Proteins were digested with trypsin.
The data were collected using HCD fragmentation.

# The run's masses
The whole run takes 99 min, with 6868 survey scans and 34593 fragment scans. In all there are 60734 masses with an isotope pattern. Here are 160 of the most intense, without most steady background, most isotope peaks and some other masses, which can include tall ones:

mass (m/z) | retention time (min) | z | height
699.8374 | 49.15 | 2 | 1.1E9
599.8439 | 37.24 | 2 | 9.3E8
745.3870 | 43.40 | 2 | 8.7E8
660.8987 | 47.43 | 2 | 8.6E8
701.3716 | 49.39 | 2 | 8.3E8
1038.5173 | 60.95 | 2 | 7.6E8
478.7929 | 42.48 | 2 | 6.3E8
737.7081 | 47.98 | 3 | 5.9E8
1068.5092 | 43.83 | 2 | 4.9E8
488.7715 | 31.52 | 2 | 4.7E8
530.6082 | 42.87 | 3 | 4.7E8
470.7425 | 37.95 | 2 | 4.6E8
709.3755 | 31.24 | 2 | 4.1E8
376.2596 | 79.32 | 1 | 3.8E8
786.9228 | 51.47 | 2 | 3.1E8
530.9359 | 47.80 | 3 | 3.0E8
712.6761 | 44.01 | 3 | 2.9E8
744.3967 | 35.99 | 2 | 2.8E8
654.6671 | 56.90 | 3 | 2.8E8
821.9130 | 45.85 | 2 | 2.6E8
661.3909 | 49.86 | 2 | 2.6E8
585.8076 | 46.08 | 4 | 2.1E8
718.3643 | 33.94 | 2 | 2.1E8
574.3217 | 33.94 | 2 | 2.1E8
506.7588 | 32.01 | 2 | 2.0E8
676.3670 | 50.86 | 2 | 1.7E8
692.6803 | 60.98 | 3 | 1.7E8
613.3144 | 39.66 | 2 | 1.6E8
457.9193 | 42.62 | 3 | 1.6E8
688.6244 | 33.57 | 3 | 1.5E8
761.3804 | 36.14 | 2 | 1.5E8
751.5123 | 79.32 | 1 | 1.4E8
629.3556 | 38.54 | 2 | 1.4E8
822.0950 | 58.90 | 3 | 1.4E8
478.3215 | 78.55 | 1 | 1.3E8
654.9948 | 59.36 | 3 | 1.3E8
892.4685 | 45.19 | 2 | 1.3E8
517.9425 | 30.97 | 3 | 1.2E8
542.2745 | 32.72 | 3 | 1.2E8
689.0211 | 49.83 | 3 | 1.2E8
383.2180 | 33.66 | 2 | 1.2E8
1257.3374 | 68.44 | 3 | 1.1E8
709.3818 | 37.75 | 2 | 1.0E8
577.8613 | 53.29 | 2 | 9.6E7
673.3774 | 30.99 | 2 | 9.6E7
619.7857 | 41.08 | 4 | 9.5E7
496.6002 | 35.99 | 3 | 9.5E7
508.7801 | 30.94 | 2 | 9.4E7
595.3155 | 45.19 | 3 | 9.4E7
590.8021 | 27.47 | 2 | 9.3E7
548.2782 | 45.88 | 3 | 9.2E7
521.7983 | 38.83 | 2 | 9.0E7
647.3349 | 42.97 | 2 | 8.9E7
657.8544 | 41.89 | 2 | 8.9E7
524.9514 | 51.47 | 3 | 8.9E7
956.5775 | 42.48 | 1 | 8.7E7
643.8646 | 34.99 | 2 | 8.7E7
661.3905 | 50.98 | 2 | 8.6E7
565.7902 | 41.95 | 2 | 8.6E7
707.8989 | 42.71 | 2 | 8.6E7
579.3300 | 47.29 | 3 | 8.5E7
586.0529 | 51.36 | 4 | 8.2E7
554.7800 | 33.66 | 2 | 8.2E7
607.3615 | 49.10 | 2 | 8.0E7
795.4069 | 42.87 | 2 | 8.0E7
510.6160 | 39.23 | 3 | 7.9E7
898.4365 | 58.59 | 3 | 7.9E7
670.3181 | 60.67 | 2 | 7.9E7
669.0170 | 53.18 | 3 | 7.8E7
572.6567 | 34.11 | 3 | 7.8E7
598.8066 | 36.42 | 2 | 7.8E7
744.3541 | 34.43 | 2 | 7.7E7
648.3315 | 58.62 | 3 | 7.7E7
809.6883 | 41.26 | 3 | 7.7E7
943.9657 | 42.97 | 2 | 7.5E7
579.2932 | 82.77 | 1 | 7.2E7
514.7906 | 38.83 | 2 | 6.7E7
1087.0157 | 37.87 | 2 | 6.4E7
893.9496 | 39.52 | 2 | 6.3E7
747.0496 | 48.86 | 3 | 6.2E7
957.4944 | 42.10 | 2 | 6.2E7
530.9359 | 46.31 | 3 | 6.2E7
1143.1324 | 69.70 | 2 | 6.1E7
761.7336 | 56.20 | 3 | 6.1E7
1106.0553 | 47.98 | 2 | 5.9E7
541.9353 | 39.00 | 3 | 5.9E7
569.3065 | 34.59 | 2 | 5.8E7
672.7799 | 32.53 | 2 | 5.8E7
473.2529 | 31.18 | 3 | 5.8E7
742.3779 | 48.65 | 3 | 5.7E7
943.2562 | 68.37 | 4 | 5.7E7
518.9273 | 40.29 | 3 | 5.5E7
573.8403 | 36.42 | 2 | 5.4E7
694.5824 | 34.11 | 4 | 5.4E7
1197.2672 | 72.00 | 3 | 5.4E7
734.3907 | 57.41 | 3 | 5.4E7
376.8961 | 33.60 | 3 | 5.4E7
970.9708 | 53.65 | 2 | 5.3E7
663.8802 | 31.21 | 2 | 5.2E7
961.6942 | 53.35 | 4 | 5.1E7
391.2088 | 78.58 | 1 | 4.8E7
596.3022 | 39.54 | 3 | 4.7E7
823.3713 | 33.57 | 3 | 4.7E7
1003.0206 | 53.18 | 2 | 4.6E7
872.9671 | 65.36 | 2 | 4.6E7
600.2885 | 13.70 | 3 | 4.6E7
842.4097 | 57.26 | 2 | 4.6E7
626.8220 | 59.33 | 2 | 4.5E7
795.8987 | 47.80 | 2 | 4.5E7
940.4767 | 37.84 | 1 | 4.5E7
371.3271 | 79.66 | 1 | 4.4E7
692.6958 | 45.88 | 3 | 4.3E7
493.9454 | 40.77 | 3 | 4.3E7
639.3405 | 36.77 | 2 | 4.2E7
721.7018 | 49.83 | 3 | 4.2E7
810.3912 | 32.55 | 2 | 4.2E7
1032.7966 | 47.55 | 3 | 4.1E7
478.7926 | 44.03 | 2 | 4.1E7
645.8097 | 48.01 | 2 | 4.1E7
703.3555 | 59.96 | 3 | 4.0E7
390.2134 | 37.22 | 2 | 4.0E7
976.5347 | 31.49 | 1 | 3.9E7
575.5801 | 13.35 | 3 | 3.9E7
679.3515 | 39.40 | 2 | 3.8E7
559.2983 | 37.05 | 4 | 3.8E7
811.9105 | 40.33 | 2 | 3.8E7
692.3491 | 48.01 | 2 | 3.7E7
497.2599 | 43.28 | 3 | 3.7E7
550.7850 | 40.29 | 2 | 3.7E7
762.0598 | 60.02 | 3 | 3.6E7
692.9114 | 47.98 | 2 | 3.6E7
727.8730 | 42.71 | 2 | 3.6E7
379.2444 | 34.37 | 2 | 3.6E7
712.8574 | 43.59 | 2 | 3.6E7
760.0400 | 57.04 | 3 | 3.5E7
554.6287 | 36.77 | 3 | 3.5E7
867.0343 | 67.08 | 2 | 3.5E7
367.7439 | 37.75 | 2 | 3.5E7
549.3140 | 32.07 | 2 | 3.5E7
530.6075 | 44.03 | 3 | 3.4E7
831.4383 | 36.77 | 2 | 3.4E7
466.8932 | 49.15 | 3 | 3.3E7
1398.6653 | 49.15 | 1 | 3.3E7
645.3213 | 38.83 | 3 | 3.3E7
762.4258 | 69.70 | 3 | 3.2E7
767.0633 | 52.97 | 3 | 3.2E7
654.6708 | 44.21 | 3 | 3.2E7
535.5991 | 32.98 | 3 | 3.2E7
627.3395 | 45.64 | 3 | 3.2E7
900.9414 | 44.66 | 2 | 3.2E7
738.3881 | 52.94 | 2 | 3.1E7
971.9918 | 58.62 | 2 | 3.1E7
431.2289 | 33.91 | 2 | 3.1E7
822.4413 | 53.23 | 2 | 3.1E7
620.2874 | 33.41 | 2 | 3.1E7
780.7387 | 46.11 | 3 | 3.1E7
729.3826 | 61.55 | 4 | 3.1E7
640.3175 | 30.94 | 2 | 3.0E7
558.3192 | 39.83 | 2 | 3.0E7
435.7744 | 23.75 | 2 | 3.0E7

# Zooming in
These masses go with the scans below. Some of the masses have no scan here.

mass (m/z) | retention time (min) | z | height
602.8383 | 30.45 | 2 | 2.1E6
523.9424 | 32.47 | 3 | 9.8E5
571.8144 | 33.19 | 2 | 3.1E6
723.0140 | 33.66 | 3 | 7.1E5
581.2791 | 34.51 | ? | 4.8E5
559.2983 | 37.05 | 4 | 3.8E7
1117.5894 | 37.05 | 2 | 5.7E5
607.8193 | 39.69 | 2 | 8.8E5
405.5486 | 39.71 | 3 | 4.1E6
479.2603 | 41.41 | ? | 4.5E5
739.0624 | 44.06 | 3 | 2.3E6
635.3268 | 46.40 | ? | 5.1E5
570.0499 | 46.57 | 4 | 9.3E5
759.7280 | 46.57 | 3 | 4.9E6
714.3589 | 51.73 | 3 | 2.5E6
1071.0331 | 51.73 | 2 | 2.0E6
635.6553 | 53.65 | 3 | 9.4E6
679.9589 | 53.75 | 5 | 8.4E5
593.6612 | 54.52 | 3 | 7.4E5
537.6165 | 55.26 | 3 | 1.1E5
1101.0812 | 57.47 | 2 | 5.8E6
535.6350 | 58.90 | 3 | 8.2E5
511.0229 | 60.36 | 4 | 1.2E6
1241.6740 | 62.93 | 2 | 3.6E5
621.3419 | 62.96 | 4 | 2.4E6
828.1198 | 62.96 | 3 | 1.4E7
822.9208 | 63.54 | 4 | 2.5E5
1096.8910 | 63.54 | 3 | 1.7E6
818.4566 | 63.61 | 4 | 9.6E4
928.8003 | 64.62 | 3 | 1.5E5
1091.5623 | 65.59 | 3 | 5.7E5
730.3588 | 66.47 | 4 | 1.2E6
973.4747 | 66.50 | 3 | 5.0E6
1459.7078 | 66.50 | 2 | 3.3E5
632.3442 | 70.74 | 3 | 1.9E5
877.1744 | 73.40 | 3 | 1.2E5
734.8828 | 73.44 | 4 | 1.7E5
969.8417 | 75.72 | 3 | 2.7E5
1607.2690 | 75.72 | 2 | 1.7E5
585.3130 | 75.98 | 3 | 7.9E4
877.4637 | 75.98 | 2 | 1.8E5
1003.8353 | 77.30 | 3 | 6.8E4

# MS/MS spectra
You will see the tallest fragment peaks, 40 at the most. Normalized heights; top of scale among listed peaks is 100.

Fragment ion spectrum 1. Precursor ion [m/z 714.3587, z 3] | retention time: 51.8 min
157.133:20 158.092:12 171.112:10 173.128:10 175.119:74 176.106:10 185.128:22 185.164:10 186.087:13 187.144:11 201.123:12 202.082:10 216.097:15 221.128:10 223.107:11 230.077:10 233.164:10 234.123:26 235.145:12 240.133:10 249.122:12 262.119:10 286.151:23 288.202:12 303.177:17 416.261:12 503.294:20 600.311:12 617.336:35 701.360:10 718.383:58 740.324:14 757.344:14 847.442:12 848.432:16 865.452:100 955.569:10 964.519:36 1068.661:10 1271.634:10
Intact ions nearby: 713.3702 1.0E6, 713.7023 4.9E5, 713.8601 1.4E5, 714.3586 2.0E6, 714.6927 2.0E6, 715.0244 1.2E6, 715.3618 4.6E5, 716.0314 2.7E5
Fragment ions: y1 (175.119), y2 (303.177), y3 (416.261), y4 (503.294), y5 (617.336), y6 (718.383), y7 (865.452), y8 (964.519), y11 (1271.634), b2 (185.128), b8 (757.344), y1-NH3 (158.092), y2-NH3 (286.151), y5-NH3 (600.311), y6-NH3 (701.360), y7-H2O (847.442), y7-NH3 (848.432), b8-NH3 (740.324), a2 (157.133), internal GL (171.112), internal SI-CO (173.128), internal AN (186.087), internal SI (201.123), internal NS (202.082), internal TN (216.097), internal FT-CO (221.128), internal ND (230.077), internal FT (249.122)
Suggested sequence: IANDTNAGLGSYVFTNSIQR [0.99]

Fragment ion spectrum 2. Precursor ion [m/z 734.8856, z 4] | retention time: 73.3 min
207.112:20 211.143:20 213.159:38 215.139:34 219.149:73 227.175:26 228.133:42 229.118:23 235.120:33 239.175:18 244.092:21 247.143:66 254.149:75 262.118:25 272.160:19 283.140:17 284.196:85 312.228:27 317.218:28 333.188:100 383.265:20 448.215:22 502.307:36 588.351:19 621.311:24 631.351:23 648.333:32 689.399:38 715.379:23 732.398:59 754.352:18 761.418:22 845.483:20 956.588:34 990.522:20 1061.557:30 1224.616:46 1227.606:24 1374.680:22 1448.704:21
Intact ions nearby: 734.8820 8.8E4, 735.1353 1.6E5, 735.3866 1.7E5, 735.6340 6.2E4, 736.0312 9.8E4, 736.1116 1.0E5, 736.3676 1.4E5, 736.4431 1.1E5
Fragment ions: -
Suggested sequence: unassigned

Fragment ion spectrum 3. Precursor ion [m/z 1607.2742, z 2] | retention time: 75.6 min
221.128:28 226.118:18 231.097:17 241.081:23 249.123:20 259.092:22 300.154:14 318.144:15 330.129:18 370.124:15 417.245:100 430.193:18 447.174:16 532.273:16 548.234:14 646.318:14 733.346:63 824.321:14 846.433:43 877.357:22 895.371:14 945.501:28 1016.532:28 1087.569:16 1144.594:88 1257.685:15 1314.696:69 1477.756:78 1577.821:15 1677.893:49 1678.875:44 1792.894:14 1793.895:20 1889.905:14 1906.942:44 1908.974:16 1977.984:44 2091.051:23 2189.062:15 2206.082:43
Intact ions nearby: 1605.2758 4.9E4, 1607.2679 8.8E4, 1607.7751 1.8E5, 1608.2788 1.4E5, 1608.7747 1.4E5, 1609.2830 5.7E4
Fragment ions: y3 (417.245), y4 (532.273), y5 (646.318), y6 (733.346), y7 (846.433), y8 (945.501), y9 (1016.532), y10 (1087.569), y11 (1144.594), y12 (1257.685), y13 (1314.696), y14 (1477.756), y16 (1677.893), y17 (1792.894), y18 (1906.942), y19 (1977.984), y20 (2091.051), y21 (2206.082), b2 (249.123), b7 (824.321), b8 (895.371), y18-NH3 (1889.905), y21-NH3 (2189.062), b3-H2O (318.144), b5-H2O (548.234), b8-H2O (877.357), a2 (221.128), internal TE (231.097), internal EE-H2O (241.081), internal EE (259.092), internal AID (300.154), internal EEA (330.129), internal NDTV (430.193), internal STEE (447.174), y17 M+1 (1793.895)
Suggested sequence: TFSTEEEAIDLANDTVYGLGAAVISNDLER [0.99]

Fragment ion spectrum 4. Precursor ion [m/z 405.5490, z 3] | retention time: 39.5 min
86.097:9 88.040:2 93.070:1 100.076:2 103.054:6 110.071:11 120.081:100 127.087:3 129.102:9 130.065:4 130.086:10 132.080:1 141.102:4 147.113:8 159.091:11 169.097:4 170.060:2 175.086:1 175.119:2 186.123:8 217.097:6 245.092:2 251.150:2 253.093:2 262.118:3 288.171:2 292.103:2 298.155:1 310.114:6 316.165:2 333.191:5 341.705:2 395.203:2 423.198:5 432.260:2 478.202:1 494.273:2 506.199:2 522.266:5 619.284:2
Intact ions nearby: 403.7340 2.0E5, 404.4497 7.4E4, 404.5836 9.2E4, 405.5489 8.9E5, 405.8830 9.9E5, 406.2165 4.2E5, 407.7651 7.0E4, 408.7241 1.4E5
Fragment ions: y1 (147.113), y2 (333.191), y3 (432.260), y5^2 (341.705), b2 (262.118), y1-H2O (129.102), y1-NH3 (130.086), y2-NH3 (316.165), b2-NH3 (245.092), internal HL (251.150), internal DH (253.093), internal GDH (310.114), internal GDHL (423.198), L/I immonium (86.097), D immonium (88.040), H immonium (110.071), F immonium (120.081), W immonium (159.091)
Suggested sequence: FNVGDHLVWK [0.99]

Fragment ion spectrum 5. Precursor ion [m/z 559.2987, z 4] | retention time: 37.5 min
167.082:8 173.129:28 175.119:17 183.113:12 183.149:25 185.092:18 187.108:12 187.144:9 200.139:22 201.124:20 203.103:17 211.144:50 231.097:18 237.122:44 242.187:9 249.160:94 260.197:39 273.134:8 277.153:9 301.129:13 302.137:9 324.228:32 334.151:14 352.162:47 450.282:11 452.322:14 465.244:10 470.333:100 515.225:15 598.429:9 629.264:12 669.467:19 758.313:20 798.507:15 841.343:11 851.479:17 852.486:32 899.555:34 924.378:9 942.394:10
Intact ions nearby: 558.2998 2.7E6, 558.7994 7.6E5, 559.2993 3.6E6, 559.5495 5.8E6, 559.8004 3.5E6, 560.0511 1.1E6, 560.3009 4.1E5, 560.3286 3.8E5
Fragment ions: y2 (260.197), y3^2 (187.144), y4 (470.333), y5 (598.429), y6 (669.467), y7 (798.507), y8 (899.555), y8^2 (450.282), b2 (277.153), y2-H2O (242.187), y4-H2O (452.322), a2 (249.160), internal TEA (302.137), internal PLL (324.228), internal DVH (352.162), internal IDVH (465.244), internal DVHY (515.225)
Suggested sequence: YIDVHYNETTVTEAKPLLK [0.90]

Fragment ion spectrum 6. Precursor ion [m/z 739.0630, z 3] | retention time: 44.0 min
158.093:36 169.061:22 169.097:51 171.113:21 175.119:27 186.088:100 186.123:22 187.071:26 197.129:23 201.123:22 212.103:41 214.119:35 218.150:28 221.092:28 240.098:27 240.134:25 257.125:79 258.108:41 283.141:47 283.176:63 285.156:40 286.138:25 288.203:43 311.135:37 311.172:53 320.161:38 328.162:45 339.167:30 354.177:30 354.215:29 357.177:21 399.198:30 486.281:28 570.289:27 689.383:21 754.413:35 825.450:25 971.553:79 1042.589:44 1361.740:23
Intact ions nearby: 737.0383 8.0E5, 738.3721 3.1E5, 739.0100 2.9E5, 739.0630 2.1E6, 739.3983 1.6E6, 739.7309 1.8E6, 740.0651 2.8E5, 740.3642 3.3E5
Fragment ions: y2 (218.150), y7 (689.383), y9 (971.553), y9^2 (486.281), y10 (1042.589), y13 (1361.740), b3 (214.119), b4 (328.162), b5 (399.198), y2-NH3 (201.123), b4-NH3 (311.135), a3 (186.123), internal EGA-H2O (240.098), internal AAN (257.125), internal EGA (258.108), internal NAV (285.156), internal VEG (286.138), internal VGY (320.161), internal APK(+57.02) (354.215), internal AVEG (357.177), internal PK(+57.02)ASE (570.289)
Suggested sequence: AAANAVEGAVGYVAPK(+57.02)ASELAAK [0.40]

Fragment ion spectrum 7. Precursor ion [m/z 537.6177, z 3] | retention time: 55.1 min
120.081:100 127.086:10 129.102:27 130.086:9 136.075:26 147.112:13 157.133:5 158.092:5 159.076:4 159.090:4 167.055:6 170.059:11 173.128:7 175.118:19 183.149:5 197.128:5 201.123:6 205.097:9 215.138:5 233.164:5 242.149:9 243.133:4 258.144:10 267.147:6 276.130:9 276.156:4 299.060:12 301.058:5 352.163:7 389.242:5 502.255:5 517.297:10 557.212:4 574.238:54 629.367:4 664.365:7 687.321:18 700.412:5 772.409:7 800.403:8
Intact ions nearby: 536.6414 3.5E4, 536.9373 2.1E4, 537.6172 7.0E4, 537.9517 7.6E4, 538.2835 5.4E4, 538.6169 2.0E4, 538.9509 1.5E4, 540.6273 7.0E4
Fragment ions: y1 (147.112), y2 (276.156), y3 (389.242), y5 (517.297), y6 (664.365), b4 (574.238), b5 (687.321), b6 (800.403), y1-H2O (129.102), y1-NH3 (130.086), y2-H2O (258.144), b4-NH3 (557.212), a6 (772.409), internal FG (205.097), internal LE-CO (215.138), internal GAL (242.149), internal LE (243.133), internal FFG (352.163), F immonium (120.081)
Suggested sequence: RC(+71.04)QDLLFFGALEK [0.70]

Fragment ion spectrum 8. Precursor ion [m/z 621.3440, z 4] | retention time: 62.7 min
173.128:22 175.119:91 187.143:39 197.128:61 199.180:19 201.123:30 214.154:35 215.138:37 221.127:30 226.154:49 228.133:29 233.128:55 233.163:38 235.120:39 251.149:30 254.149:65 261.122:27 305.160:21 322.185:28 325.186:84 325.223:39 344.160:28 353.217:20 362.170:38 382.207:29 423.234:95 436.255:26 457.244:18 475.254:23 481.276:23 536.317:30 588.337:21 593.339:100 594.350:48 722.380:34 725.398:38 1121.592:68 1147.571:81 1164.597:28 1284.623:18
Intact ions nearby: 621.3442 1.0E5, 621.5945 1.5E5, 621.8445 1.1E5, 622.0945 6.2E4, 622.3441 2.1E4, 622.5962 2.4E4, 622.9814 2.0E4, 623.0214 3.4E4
Fragment ions: y1 (175.119), y2 (322.185), y3 (423.234), y4 (536.317), y5 (593.339), y6 (722.380), y10 (1164.597), b3 (254.149), b4 (353.217), b5 (481.276), y2-NH3 (305.160), y10-NH3 (1147.571), y11-NH3 (1284.623), a3 (226.154), a4 (325.223), internal TL-CO (187.143), internal PV (197.128), internal TL (215.138), internal VQ (228.133), internal PY-CO (233.128), internal HP (235.120), internal LH (251.149), internal PY (261.122), internal PVQ (325.186), internal PYT-H2O (344.160), internal PYT (362.170), internal GPVQ (382.207), internal LPYT (475.254), internal PYTLL (588.337), internal PYTLLH (725.398)
Suggested sequence: VGPVQLPYTLLHPSSK(+43.01)EGLTFR [0.80]

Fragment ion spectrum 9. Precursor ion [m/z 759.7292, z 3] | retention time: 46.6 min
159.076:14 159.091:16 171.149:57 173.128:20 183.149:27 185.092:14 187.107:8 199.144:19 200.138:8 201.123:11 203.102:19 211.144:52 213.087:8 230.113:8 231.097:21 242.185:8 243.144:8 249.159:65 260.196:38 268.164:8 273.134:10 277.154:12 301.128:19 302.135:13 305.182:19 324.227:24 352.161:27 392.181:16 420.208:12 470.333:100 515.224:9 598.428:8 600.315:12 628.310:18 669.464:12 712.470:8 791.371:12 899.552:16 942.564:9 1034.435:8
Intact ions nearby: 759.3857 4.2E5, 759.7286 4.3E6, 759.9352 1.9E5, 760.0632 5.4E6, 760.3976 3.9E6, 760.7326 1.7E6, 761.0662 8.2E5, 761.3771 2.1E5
Fragment ions: -
Suggested sequence: no peptide assigned

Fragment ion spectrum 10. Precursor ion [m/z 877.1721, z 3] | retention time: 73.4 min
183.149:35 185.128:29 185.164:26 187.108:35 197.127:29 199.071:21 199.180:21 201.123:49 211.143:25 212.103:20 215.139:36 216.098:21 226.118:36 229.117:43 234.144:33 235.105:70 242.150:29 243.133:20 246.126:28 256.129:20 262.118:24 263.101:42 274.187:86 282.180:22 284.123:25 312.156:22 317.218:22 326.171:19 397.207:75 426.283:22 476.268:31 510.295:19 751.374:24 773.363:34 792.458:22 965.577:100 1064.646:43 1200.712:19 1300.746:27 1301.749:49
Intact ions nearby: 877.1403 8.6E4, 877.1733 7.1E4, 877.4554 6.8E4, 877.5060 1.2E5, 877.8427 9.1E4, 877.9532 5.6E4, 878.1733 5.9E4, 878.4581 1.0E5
Fragment ions: y3 (317.218), y7 (792.458), y12 (1301.749), b4 (426.283), b9 (965.577), b10 (1064.646)
Suggested sequence: GVLRPIISEVYTPALDIIQAYGIK [0.90]

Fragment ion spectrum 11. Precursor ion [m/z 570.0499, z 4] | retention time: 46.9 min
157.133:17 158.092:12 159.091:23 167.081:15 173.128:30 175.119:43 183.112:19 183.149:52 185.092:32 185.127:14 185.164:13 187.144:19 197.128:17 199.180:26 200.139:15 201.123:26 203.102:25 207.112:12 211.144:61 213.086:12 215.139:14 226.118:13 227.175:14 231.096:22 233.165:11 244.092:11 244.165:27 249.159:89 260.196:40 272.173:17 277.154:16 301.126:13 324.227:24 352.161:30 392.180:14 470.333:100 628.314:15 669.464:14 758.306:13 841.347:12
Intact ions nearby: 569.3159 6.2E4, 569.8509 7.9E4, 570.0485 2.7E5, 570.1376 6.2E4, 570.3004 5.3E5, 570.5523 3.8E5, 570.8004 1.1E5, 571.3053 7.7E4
Fragment ions: -
Suggested sequence: no peptide assigned

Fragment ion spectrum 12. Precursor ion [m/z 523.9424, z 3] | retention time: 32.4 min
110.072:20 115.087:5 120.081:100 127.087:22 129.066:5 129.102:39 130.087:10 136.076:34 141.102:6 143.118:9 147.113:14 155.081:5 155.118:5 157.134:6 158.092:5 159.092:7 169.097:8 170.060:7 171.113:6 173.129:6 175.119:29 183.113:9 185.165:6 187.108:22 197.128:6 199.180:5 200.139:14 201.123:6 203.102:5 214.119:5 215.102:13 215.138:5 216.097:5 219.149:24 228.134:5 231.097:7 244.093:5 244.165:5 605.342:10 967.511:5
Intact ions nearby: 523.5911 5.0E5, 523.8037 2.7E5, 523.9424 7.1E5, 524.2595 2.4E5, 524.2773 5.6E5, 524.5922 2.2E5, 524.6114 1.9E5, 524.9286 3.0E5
Fragment ions: -
Suggested sequence: no reliable match

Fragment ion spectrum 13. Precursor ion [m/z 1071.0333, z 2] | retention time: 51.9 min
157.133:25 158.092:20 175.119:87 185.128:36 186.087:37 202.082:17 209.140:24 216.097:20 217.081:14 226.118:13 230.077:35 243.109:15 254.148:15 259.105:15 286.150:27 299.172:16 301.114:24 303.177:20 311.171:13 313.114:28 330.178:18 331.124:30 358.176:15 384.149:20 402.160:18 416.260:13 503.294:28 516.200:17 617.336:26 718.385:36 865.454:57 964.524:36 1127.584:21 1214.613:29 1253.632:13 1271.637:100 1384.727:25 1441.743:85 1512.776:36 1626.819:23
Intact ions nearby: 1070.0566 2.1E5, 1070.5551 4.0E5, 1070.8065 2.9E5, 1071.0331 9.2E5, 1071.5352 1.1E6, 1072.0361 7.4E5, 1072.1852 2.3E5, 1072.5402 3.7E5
The same neutral mass as scan 1, in a different charge state and at about the same time. The peaks in common include that scan's y2, y3, y4, y5, y6, y7, y8 and y11.
Fragment ions: y1 (175.119), y2 (303.177), y3 (416.260), y4 (503.294), y5 (617.336), y6 (718.385), y7 (865.454), y8 (964.524), y9 (1127.584), y10 (1214.613), y11 (1271.637), y12 (1384.727), y13 (1441.743), y14 (1512.776), y15 (1626.819), b2 (185.128), b3 (299.172), y1-NH3 (158.092), y2-NH3 (286.150), y11-H2O (1253.632), a2 (157.133), internal AN (186.087), internal NS (202.082), internal TN (216.097), internal DT (217.081), internal ND (230.077), internal NAG (243.109), internal AND (301.114), internal NDT-H2O (313.114), internal NDT (331.124), internal ANDT (402.160)
Suggested sequence: IANDTNAGLGSYVFTNSIQR [0.99]

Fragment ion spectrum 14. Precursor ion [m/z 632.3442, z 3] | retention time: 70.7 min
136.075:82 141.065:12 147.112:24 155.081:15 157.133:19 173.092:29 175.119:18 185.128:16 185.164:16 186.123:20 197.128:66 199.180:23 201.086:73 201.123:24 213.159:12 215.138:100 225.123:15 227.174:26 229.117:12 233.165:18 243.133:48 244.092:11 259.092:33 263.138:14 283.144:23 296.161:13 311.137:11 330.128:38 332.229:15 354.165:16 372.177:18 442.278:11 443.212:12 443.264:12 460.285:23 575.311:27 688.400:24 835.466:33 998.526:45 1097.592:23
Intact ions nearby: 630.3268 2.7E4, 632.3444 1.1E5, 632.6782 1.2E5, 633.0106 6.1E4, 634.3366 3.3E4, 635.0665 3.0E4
Fragment ions: y1 (147.112), y3 (332.229), y4 (460.285), y5 (575.311), y6 (688.400), y7 (835.466), y8 (998.526), y9 (1097.592), b2 (243.133), b4 (443.212), y4-H2O (442.278), y4-NH3 (443.264), b2-H2O (225.123), b3-H2O (296.161), a2 (215.138), internal LA-CO (157.133), internal AE-CO (173.092), internal LA (185.128), internal LV-CO (185.164), internal GK (186.123), internal LL-CO (199.180), internal AE (201.086), internal ID-CO (201.123), internal LV (213.159), internal LL (227.174), internal ID (229.117), internal DQ (244.092), internal EE (259.092), internal VY (263.138), internal YF-CO (283.144), internal YF (311.137), internal AEE (330.128), internal EEL-H2O (354.165), internal EEL (372.177), Y immonium (136.075)
Suggested sequence: ELAEELLVYFIDQGKK [0.99]

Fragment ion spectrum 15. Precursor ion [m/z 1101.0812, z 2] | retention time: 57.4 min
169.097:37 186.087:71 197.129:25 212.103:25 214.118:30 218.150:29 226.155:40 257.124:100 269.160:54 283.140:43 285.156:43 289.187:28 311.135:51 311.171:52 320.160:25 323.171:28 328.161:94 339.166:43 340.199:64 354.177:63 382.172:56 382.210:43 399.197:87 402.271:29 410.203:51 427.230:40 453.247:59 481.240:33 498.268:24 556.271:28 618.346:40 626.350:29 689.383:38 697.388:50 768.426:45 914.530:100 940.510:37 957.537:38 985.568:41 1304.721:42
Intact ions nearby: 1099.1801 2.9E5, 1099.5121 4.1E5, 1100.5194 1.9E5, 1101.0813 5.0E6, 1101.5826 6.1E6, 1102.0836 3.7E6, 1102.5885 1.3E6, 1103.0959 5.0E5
Fragment ions: -
Suggested sequence: none found

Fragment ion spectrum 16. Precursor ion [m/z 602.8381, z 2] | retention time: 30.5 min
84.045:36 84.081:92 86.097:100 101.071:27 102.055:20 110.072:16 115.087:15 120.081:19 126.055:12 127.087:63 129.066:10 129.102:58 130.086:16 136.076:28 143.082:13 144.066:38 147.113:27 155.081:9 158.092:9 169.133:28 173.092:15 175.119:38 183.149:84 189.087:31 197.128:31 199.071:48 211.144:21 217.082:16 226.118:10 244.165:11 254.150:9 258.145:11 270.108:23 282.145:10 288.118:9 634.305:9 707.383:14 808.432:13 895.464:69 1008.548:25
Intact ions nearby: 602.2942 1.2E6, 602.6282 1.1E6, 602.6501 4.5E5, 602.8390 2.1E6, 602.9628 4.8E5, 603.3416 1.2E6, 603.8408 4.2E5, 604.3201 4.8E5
Fragment ions: y1 (175.119), y6 (707.383), y7 (808.432), y8 (895.464), y9 (1008.548), b2 (197.128), y1-NH3 (158.092), a2 (169.133), Q-NH3 immonium (84.045), L/I immonium (86.097), Q immonium (101.071), Y immonium (136.076)
Suggested sequence: VPISTGLQYAR [0.99]

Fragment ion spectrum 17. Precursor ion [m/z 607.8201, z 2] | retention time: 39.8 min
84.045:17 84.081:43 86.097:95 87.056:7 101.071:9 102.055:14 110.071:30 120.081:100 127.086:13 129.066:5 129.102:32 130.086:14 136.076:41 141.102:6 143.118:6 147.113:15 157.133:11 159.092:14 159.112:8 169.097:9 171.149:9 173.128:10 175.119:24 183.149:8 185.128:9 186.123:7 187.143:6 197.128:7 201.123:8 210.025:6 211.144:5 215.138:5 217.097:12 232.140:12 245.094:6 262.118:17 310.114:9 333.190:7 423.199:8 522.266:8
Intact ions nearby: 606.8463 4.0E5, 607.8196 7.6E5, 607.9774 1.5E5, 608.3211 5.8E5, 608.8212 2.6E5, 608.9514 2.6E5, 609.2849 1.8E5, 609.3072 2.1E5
Same neutral mass as scan 4, at another charge and at about the same time. Shared peaks include scan 4's b2, y1 and y2.
Fragment ions: y1 (147.113), y2 (333.190), b2 (262.118), y1-H2O (129.102), y1-NH3 (130.086), b2-NH3 (245.094), internal GDH (310.114), internal GDHL (423.199), K-NH3 immonium (84.081), L/I immonium (86.097), N immonium (87.056), H immonium (110.071), F immonium (120.081), W immonium (159.092)
Suggested sequence: FNVGDHLVWK [0.90]

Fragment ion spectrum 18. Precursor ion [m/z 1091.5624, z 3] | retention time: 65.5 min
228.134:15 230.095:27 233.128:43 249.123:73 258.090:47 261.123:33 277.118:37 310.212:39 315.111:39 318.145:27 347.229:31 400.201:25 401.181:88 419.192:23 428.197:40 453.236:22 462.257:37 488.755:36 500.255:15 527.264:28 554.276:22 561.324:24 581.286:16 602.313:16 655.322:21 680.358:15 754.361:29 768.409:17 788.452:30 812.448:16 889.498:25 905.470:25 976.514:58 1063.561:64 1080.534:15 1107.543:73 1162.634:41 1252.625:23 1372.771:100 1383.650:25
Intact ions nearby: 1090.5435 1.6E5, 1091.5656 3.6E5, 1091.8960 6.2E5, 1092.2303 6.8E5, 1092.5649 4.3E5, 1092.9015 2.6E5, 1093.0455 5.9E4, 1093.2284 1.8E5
Fragment ions: y3 (347.229), y4 (462.257), y5 (561.324), y8 (788.452), y9 (889.498), y11 (1063.561), y12 (1162.634), y14 (1372.771), b2 (277.118), b11 (1252.625), b12 (1383.650), a2 (249.123), internal VQ (228.134), internal PC(+57.02)-CO (230.095), internal PY-CO (233.128), internal PC(+57.02) (258.090), internal PY (261.123), internal VPI (310.212), internal PC(+57.02)G (315.111), internal PYG (318.145), internal PYGT (419.192), internal PC(+57.02)GL (428.197), internal PC(+57.02)GLV (527.264), internal PC(+57.02)GLVQ (655.322)
Suggested sequence: FEPC(+57.02)GLVQLHAMPYGTVPIVSSTGGLVDTVK [0.90]

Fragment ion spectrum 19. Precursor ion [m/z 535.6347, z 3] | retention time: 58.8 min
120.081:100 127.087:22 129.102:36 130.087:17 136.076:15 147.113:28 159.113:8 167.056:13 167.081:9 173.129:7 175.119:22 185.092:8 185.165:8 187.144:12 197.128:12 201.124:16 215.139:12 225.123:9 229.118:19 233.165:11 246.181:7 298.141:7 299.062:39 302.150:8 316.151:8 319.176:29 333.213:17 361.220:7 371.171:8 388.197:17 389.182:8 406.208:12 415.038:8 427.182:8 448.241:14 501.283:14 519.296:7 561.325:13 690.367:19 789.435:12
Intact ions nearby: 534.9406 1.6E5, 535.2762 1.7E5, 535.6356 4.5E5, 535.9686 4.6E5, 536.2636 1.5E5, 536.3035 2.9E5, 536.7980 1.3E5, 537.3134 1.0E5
Fragment ions: y1 (147.113), y2 (246.181), y3 (333.213), y4 (448.241), y5 (561.325), y6 (690.367), y7 (789.435), b2 (319.176), b3 (406.208), b4 (519.296), y1-H2O (129.102), y1-NH3 (130.087), b2-NH3 (302.150), b3-H2O (388.197), b3-NH3 (389.182), b4-H2O (501.283), internal PS-H2O (167.081), internal SI-CO (173.129), internal PS (185.092), internal SI (201.124), internal VE (229.118), internal LDS-H2O (298.141), internal LDS (316.151), F immonium (120.081)
Suggested sequence: FK(+43.01)SIPSIVELDSVK [0.65]; alternatively (+43.01)-FKSIPSIVELDSVK [0.25]
The peaks do not settle the modification site.

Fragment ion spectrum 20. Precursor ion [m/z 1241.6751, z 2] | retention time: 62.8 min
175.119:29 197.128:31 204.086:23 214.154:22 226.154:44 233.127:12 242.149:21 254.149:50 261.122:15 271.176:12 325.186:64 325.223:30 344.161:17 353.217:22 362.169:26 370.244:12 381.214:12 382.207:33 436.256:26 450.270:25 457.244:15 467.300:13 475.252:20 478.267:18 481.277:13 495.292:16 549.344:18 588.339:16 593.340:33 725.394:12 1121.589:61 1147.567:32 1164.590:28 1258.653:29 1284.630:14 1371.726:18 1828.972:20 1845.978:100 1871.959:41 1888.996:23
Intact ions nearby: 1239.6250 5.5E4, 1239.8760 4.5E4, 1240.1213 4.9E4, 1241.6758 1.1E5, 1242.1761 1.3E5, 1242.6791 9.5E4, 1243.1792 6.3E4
Fragment ions: -
Suggested sequence: no reliable match

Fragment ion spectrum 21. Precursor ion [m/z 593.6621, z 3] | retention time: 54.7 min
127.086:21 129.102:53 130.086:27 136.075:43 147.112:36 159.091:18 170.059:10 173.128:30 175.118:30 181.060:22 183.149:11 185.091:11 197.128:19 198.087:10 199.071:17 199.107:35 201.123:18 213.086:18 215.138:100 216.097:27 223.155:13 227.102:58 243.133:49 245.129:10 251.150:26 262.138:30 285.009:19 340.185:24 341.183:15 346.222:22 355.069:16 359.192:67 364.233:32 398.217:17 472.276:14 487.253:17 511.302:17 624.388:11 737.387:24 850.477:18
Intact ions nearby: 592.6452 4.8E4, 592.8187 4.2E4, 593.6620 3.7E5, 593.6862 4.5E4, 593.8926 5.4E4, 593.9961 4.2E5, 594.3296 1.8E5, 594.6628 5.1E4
Fragment ions: y1 (147.112), y2 (262.138), y3 (359.192), y4 (472.276), b2 (243.133), y1-H2O (129.102), y1-NH3 (130.086), y3-H2O (341.183), a2 (215.138), internal PEL (340.185), internal IHI (364.233), internal FIH (398.217), internal PELF (487.253), internal LFIH (511.302)
Suggested sequence: LESQPELFIHIIPDK [0.90]

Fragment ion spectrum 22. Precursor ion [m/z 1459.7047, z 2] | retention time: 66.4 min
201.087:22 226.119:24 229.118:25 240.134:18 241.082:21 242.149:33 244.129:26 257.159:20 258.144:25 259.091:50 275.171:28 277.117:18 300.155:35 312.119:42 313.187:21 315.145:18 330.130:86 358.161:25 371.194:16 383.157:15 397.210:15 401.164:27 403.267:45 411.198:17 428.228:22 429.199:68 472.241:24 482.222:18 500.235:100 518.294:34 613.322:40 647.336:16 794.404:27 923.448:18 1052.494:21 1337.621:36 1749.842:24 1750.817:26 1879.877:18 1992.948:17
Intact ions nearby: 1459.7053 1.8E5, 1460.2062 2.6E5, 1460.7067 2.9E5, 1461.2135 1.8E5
Fragment ions: y2 (275.171), y3 (403.267), y4 (518.294), y5 (647.336), y6 (794.404), y7 (923.448), y8 (1052.494), y11 (1337.621), y15 (1749.842), b3 (300.155), b4 (429.199), b5 (500.235), b6 (613.322), y2-H2O (257.159), y2-NH3 (258.144), b5-H2O (482.222), b16-NH3 (1750.817), a5 (472.241), internal EA (201.087), internal VE (229.118), internal EE-H2O (241.082), internal IQ (242.149), internal DK (244.129), internal EE (259.091), internal EF (277.117), internal EEA-H2O (312.119), internal AIQ (313.187), internal QW (315.145), internal EEA (330.130), internal VEE (358.161), internal IQW (428.228)
Suggested sequence: AVEEAIQWLEGNQLGEVEEFEDKQK [0.98]

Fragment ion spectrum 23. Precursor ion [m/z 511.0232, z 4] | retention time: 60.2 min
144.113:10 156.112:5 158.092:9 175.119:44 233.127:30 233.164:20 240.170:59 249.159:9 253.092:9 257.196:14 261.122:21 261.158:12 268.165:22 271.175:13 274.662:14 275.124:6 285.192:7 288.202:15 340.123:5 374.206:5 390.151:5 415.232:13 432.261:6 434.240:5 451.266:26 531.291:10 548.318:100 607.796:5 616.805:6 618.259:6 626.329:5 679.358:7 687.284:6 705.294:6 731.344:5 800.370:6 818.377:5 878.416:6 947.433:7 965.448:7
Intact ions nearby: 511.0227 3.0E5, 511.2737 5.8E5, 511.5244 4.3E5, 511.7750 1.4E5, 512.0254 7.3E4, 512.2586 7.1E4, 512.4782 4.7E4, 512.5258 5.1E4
Fragment ions: y1 (175.119), y2 (288.202), y3 (451.266), y4 (548.318), y4^2 (274.662), y5 (679.358), b2 (285.192), b3 (432.261), y1-NH3 (158.092), y2-NH3 (271.175), y3-NH3 (434.240), y4-NH3 (531.291), b2-NH3 (268.165), b3-NH3 (415.232), b10-NH3^2 (616.805), a1 (144.113), a2 (257.196), internal PY-CO (233.127), internal LF-CO (233.164), internal DH (253.092), internal PY (261.122), internal LF (261.158), internal HH (275.124), internal HDS (340.123), internal PYL (374.206), internal DHH (390.151)
Suggested sequence: (+43.01)-KLFLLDHHDSIMPYLR [0.35]

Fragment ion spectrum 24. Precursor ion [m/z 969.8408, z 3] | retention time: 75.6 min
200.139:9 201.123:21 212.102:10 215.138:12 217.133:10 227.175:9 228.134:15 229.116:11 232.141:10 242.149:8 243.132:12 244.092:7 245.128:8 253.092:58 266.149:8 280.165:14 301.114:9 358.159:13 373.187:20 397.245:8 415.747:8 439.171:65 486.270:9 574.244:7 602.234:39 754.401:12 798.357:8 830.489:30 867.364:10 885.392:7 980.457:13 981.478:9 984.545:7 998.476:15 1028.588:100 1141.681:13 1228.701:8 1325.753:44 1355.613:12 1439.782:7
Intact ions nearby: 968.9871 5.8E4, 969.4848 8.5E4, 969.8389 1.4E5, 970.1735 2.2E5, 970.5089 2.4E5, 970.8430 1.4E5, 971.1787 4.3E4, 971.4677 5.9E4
Fragment ions: y2 (232.141), y7 (830.489), y7^2 (415.747), y9 (1028.588), y10 (1141.681), y11 (1228.701), y12 (1325.753), y13 (1439.782), b2 (253.092), b3 (439.171), b4 (602.234), b6 (798.357), b7 (885.392), b8 (998.476), b11 (1355.613), b7-H2O (867.364), b8-H2O (980.457), a4 (574.244), internal LN-CO (200.139), internal SL (201.123), internal NP (212.102), internal IE-CO (215.138), internal PF-CO (217.133), internal LI (227.175), internal LN (228.134), internal DL (229.116), internal QL (242.149), internal IE (243.132), internal PF (245.128), internal IED (358.159), internal PFQ (373.187), internal PVSL (397.245), internal PFQL (486.270)
Suggested sequence: DHWYPVSLIEDLNPSLPTPFQLLGR [0.99]

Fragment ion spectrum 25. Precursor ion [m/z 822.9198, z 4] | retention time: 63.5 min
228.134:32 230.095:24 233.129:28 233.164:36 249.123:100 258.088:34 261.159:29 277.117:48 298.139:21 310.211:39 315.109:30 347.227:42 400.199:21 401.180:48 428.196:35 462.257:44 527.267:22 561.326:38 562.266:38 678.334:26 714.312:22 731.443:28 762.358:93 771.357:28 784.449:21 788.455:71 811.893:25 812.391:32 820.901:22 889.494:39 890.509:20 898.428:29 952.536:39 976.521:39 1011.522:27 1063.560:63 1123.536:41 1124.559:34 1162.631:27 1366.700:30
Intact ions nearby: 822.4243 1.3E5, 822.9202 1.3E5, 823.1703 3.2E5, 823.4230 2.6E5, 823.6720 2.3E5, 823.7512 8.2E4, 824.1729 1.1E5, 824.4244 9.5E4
Relative to scan 18, this peptide measures about 15.98 Da heavier. The peaks in common include that scan's b2, y3, y4, y5, y8, y9, y11 and y12.
Fragment ions: y3 (347.227), y4 (462.257), y5 (561.326), y7 (731.443), y8 (788.455), y9 (889.494), y10 (976.521), y11 (1063.560), y12 (1162.631), b2 (277.117), a2 (249.123), internal GGL (228.134), internal VPI (310.211), internal PC(+57.02)GL (428.196), internal PC(+57.02)GLV (527.267)
Suggested sequence: FEPC(+57.02)GLVQLHAM(+15.99)PYGTVPIVSSTGGLVDTVK [0.90]

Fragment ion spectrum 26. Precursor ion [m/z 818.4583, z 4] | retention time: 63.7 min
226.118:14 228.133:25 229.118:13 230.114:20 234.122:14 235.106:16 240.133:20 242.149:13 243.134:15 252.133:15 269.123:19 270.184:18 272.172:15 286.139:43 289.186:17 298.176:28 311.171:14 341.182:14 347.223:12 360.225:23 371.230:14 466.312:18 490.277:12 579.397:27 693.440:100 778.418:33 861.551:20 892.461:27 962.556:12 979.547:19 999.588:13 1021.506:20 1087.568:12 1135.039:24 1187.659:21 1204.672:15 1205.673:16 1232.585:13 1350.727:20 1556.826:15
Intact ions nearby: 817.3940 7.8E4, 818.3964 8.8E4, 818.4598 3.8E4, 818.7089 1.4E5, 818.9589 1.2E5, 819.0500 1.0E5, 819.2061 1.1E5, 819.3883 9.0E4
Fragment ions: y3 (289.186), y4 (360.225), y11 (1087.568), y16^2 (778.418), b4 (466.312), b5 (579.397), b6 (693.440), b6^2 (347.223), b11 (1204.672), b11-NH3 (1187.659), internal PAA (240.133), internal AVA (242.149), internal IGD (286.139), internal PAAT (341.182), b11 M+1 (1205.673)
Suggested sequence: RIPVINPATQNIIGDIPAATKEDVDVAVAAAK [0.90]

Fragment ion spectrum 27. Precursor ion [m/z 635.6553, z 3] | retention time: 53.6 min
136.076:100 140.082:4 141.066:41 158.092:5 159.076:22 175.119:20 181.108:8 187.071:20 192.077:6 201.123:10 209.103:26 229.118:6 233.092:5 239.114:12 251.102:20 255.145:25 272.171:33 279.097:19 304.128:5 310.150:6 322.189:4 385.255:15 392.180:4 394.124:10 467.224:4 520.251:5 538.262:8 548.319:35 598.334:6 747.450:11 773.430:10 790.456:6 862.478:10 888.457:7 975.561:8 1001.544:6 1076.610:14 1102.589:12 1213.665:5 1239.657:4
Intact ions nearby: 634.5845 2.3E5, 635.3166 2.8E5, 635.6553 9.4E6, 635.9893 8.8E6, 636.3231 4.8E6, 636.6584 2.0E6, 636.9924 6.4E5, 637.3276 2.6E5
Fragment ions: -
Suggested sequence: not identified

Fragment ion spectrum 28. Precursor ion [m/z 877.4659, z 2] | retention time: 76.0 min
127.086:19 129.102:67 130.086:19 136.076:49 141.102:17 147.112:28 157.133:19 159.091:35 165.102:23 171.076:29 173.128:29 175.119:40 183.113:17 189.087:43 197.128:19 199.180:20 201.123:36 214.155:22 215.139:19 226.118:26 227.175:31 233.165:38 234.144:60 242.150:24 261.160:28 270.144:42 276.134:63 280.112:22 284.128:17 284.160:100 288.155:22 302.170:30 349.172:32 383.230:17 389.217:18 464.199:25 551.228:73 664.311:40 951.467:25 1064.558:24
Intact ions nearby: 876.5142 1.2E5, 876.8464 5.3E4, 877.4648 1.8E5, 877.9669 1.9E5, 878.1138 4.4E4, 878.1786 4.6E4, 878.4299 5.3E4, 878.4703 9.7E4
Fragment ions: y1 (147.112), y2 (234.144), y3 (349.172), y4 (464.199), y5 (551.228), y6 (664.311), y9 (951.467), y10 (1064.558), b2 (189.087), b3 (302.170), y1-H2O (129.102), y1-NH3 (130.086), b2-H2O (171.076), b3-H2O (284.160), internal SL-CO (173.128), internal SL-H2O (183.113), internal LL-CO (199.180), internal SL (201.123), internal QL-CO (214.155), internal LL (227.175), internal LF-CO (233.165), internal QL (242.150), internal LF (261.160), internal LSS-H2O (270.144), internal FQ (276.134), internal LSS (288.155), internal LFQ (389.217)
Suggested sequence: TSLFQLLSSIISDDSK [0.99]

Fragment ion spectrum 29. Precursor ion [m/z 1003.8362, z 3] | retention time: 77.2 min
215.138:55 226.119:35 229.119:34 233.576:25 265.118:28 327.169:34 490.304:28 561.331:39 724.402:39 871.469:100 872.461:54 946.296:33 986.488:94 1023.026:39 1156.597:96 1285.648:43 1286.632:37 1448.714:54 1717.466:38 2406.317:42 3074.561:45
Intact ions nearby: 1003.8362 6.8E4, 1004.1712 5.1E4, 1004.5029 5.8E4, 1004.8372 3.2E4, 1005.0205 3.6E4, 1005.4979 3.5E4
Fragment ions: y4 (490.304), y5 (561.331), y6 (724.402), y7 (871.469), y8 (986.488), y10 (1156.597), y11 (1285.648), b2 (215.138), b14 (1448.714), internal ID (229.119)
Suggested sequence: TLSSTAQTTIEIDSLYEGIDFYATITR [0.90]

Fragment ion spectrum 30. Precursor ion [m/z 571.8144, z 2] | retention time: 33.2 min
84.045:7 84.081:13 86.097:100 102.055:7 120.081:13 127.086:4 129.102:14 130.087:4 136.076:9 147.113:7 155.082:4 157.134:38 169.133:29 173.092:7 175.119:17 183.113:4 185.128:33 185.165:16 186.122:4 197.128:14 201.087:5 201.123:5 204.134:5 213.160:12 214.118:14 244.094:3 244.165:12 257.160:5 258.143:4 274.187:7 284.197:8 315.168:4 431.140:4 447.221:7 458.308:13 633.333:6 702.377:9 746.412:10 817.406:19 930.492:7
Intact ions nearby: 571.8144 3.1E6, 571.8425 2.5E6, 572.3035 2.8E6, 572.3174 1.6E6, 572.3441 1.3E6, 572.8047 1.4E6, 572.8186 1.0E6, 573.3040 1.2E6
Fragment ions: y1 (147.113), y2 (244.165), y6 (633.333), y7 (746.412), b2 (201.087), y1-H2O (129.102), y1-NH3 (130.087), a1 (102.055), a2 (173.092), E-H2O immonium (84.045), K-NH3 immonium (84.081), L/I immonium (86.097), F immonium (120.081)
Suggested sequence: EAPVIGAFNPK [0.99]

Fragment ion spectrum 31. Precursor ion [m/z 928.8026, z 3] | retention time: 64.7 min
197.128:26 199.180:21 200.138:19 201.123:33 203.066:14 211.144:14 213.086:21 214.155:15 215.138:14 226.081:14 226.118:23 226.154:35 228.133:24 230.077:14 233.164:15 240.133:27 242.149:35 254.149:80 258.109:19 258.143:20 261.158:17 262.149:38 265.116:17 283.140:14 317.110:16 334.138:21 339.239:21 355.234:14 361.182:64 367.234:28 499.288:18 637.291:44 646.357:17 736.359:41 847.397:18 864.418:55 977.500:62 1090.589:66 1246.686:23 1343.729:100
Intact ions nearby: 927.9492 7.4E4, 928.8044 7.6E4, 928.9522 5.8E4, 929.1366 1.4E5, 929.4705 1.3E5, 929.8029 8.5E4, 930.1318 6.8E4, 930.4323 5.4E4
Fragment ions: y3 (361.182), y5 (637.291), y6 (736.359), y7 (864.418), y8 (977.500), y9 (1090.589), y11 (1246.686), y12 (1343.729), b2 (258.143), b4 (499.288), b5 (646.357), y7-NH3 (847.397), b2-H2O (240.133), internal QV-CO (200.138), internal SD (203.066), internal QI-CO (214.155), internal QP (226.118), internal QV (228.133), internal DN (230.077), internal IF-CO (233.164), internal QI (242.149), internal PGV (254.149), internal EQ (258.109), internal IF (261.158), internal TY (265.116), internal QPG (283.140), internal SDN (317.110), internal FEG (334.138), internal LIQ (355.234), internal PGVL (367.234)
Suggested sequence: KEQIFSTYSDNQPGVLIQVFEGER [0.90]

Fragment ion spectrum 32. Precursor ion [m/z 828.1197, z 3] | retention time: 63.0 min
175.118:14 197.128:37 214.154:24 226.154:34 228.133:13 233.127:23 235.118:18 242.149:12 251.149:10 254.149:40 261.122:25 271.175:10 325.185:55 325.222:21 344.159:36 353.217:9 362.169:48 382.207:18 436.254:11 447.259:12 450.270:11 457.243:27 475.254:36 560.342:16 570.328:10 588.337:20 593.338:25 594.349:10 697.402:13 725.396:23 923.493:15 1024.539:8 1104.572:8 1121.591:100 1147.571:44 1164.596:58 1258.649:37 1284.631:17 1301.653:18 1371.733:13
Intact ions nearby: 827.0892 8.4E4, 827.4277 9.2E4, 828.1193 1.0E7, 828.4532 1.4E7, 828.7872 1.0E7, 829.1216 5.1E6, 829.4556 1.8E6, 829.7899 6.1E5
Fragment ions: -
Suggested sequence: unidentified

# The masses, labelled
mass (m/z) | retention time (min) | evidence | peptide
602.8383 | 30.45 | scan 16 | VPISTGLQYAR
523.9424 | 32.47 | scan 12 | unknown
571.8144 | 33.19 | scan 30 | EAPVIGAFNPK
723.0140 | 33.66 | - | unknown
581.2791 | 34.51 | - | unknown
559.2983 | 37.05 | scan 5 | YIDVHYNETTVTEAKPLLK
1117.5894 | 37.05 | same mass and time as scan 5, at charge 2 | YIDVHYNETTVTEAKPLLK
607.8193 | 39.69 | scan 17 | FNVGDHLVWK
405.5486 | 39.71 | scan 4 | FNVGDHLVWK
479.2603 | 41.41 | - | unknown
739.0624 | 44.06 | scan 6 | AAANAVEGAVGYVAPK(+57.02)ASELAAK (only a guess)
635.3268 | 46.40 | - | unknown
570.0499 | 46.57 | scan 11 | unknown
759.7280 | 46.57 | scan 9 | unknown
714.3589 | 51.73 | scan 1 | IANDTNAGLGSYVFTNSIQR
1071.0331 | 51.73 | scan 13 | IANDTNAGLGSYVFTNSIQR
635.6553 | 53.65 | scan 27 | unknown
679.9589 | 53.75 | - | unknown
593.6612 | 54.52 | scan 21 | LESQPELFIHIIPDK
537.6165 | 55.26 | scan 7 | RC(+71.04)QDLLFFGALEK (uncertain)
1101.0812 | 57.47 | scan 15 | unknown
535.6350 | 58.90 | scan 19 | FK(+43.01)SIPSIVELDSVK (site uncertain)
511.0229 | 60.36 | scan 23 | (+43.01)-KLFLLDHHDSIMPYLR (only a guess)
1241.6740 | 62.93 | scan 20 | unknown
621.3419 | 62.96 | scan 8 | VGPVQLPYTLLHPSSK(+43.01)EGLTFR (uncertain)
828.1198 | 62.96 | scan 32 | unknown
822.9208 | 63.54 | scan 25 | FEPC(+57.02)GLVQLHAM(+15.99)PYGTVPIVSSTGGLVDTVK
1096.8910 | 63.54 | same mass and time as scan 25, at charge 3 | FEPC(+57.02)GLVQLHAM(+15.99)PYGTVPIVSSTGGLVDTVK
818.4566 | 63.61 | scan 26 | RIPVINPATQNIIGDIPAATKEDVDVAVAAAK
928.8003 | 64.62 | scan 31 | KEQIFSTYSDNQPGVLIQVFEGER
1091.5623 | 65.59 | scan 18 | FEPC(+57.02)GLVQLHAMPYGTVPIVSSTGGLVDTVK
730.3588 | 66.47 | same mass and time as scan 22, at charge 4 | AVEEAIQWLEGNQLGEVEEFEDKQK
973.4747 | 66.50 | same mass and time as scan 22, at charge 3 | AVEEAIQWLEGNQLGEVEEFEDKQK
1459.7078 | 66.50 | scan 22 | AVEEAIQWLEGNQLGEVEEFEDKQK
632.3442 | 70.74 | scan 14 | ELAEELLVYFIDQGKK
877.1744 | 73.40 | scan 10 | GVLRPIISEVYTPALDIIQAYGIK
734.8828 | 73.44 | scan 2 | unknown
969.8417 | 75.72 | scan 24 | DHWYPVSLIEDLNPSLPTPFQLLGR
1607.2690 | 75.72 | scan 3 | TFSTEEEAIDLANDTVYGLGAAVISNDLER
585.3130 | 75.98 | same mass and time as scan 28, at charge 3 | TSLFQLLSSIISDDSK
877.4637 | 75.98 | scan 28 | TSLFQLLSSIISDDSK
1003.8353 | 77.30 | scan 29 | TLSSTAQTTIEIDSLYEGIDFYATITR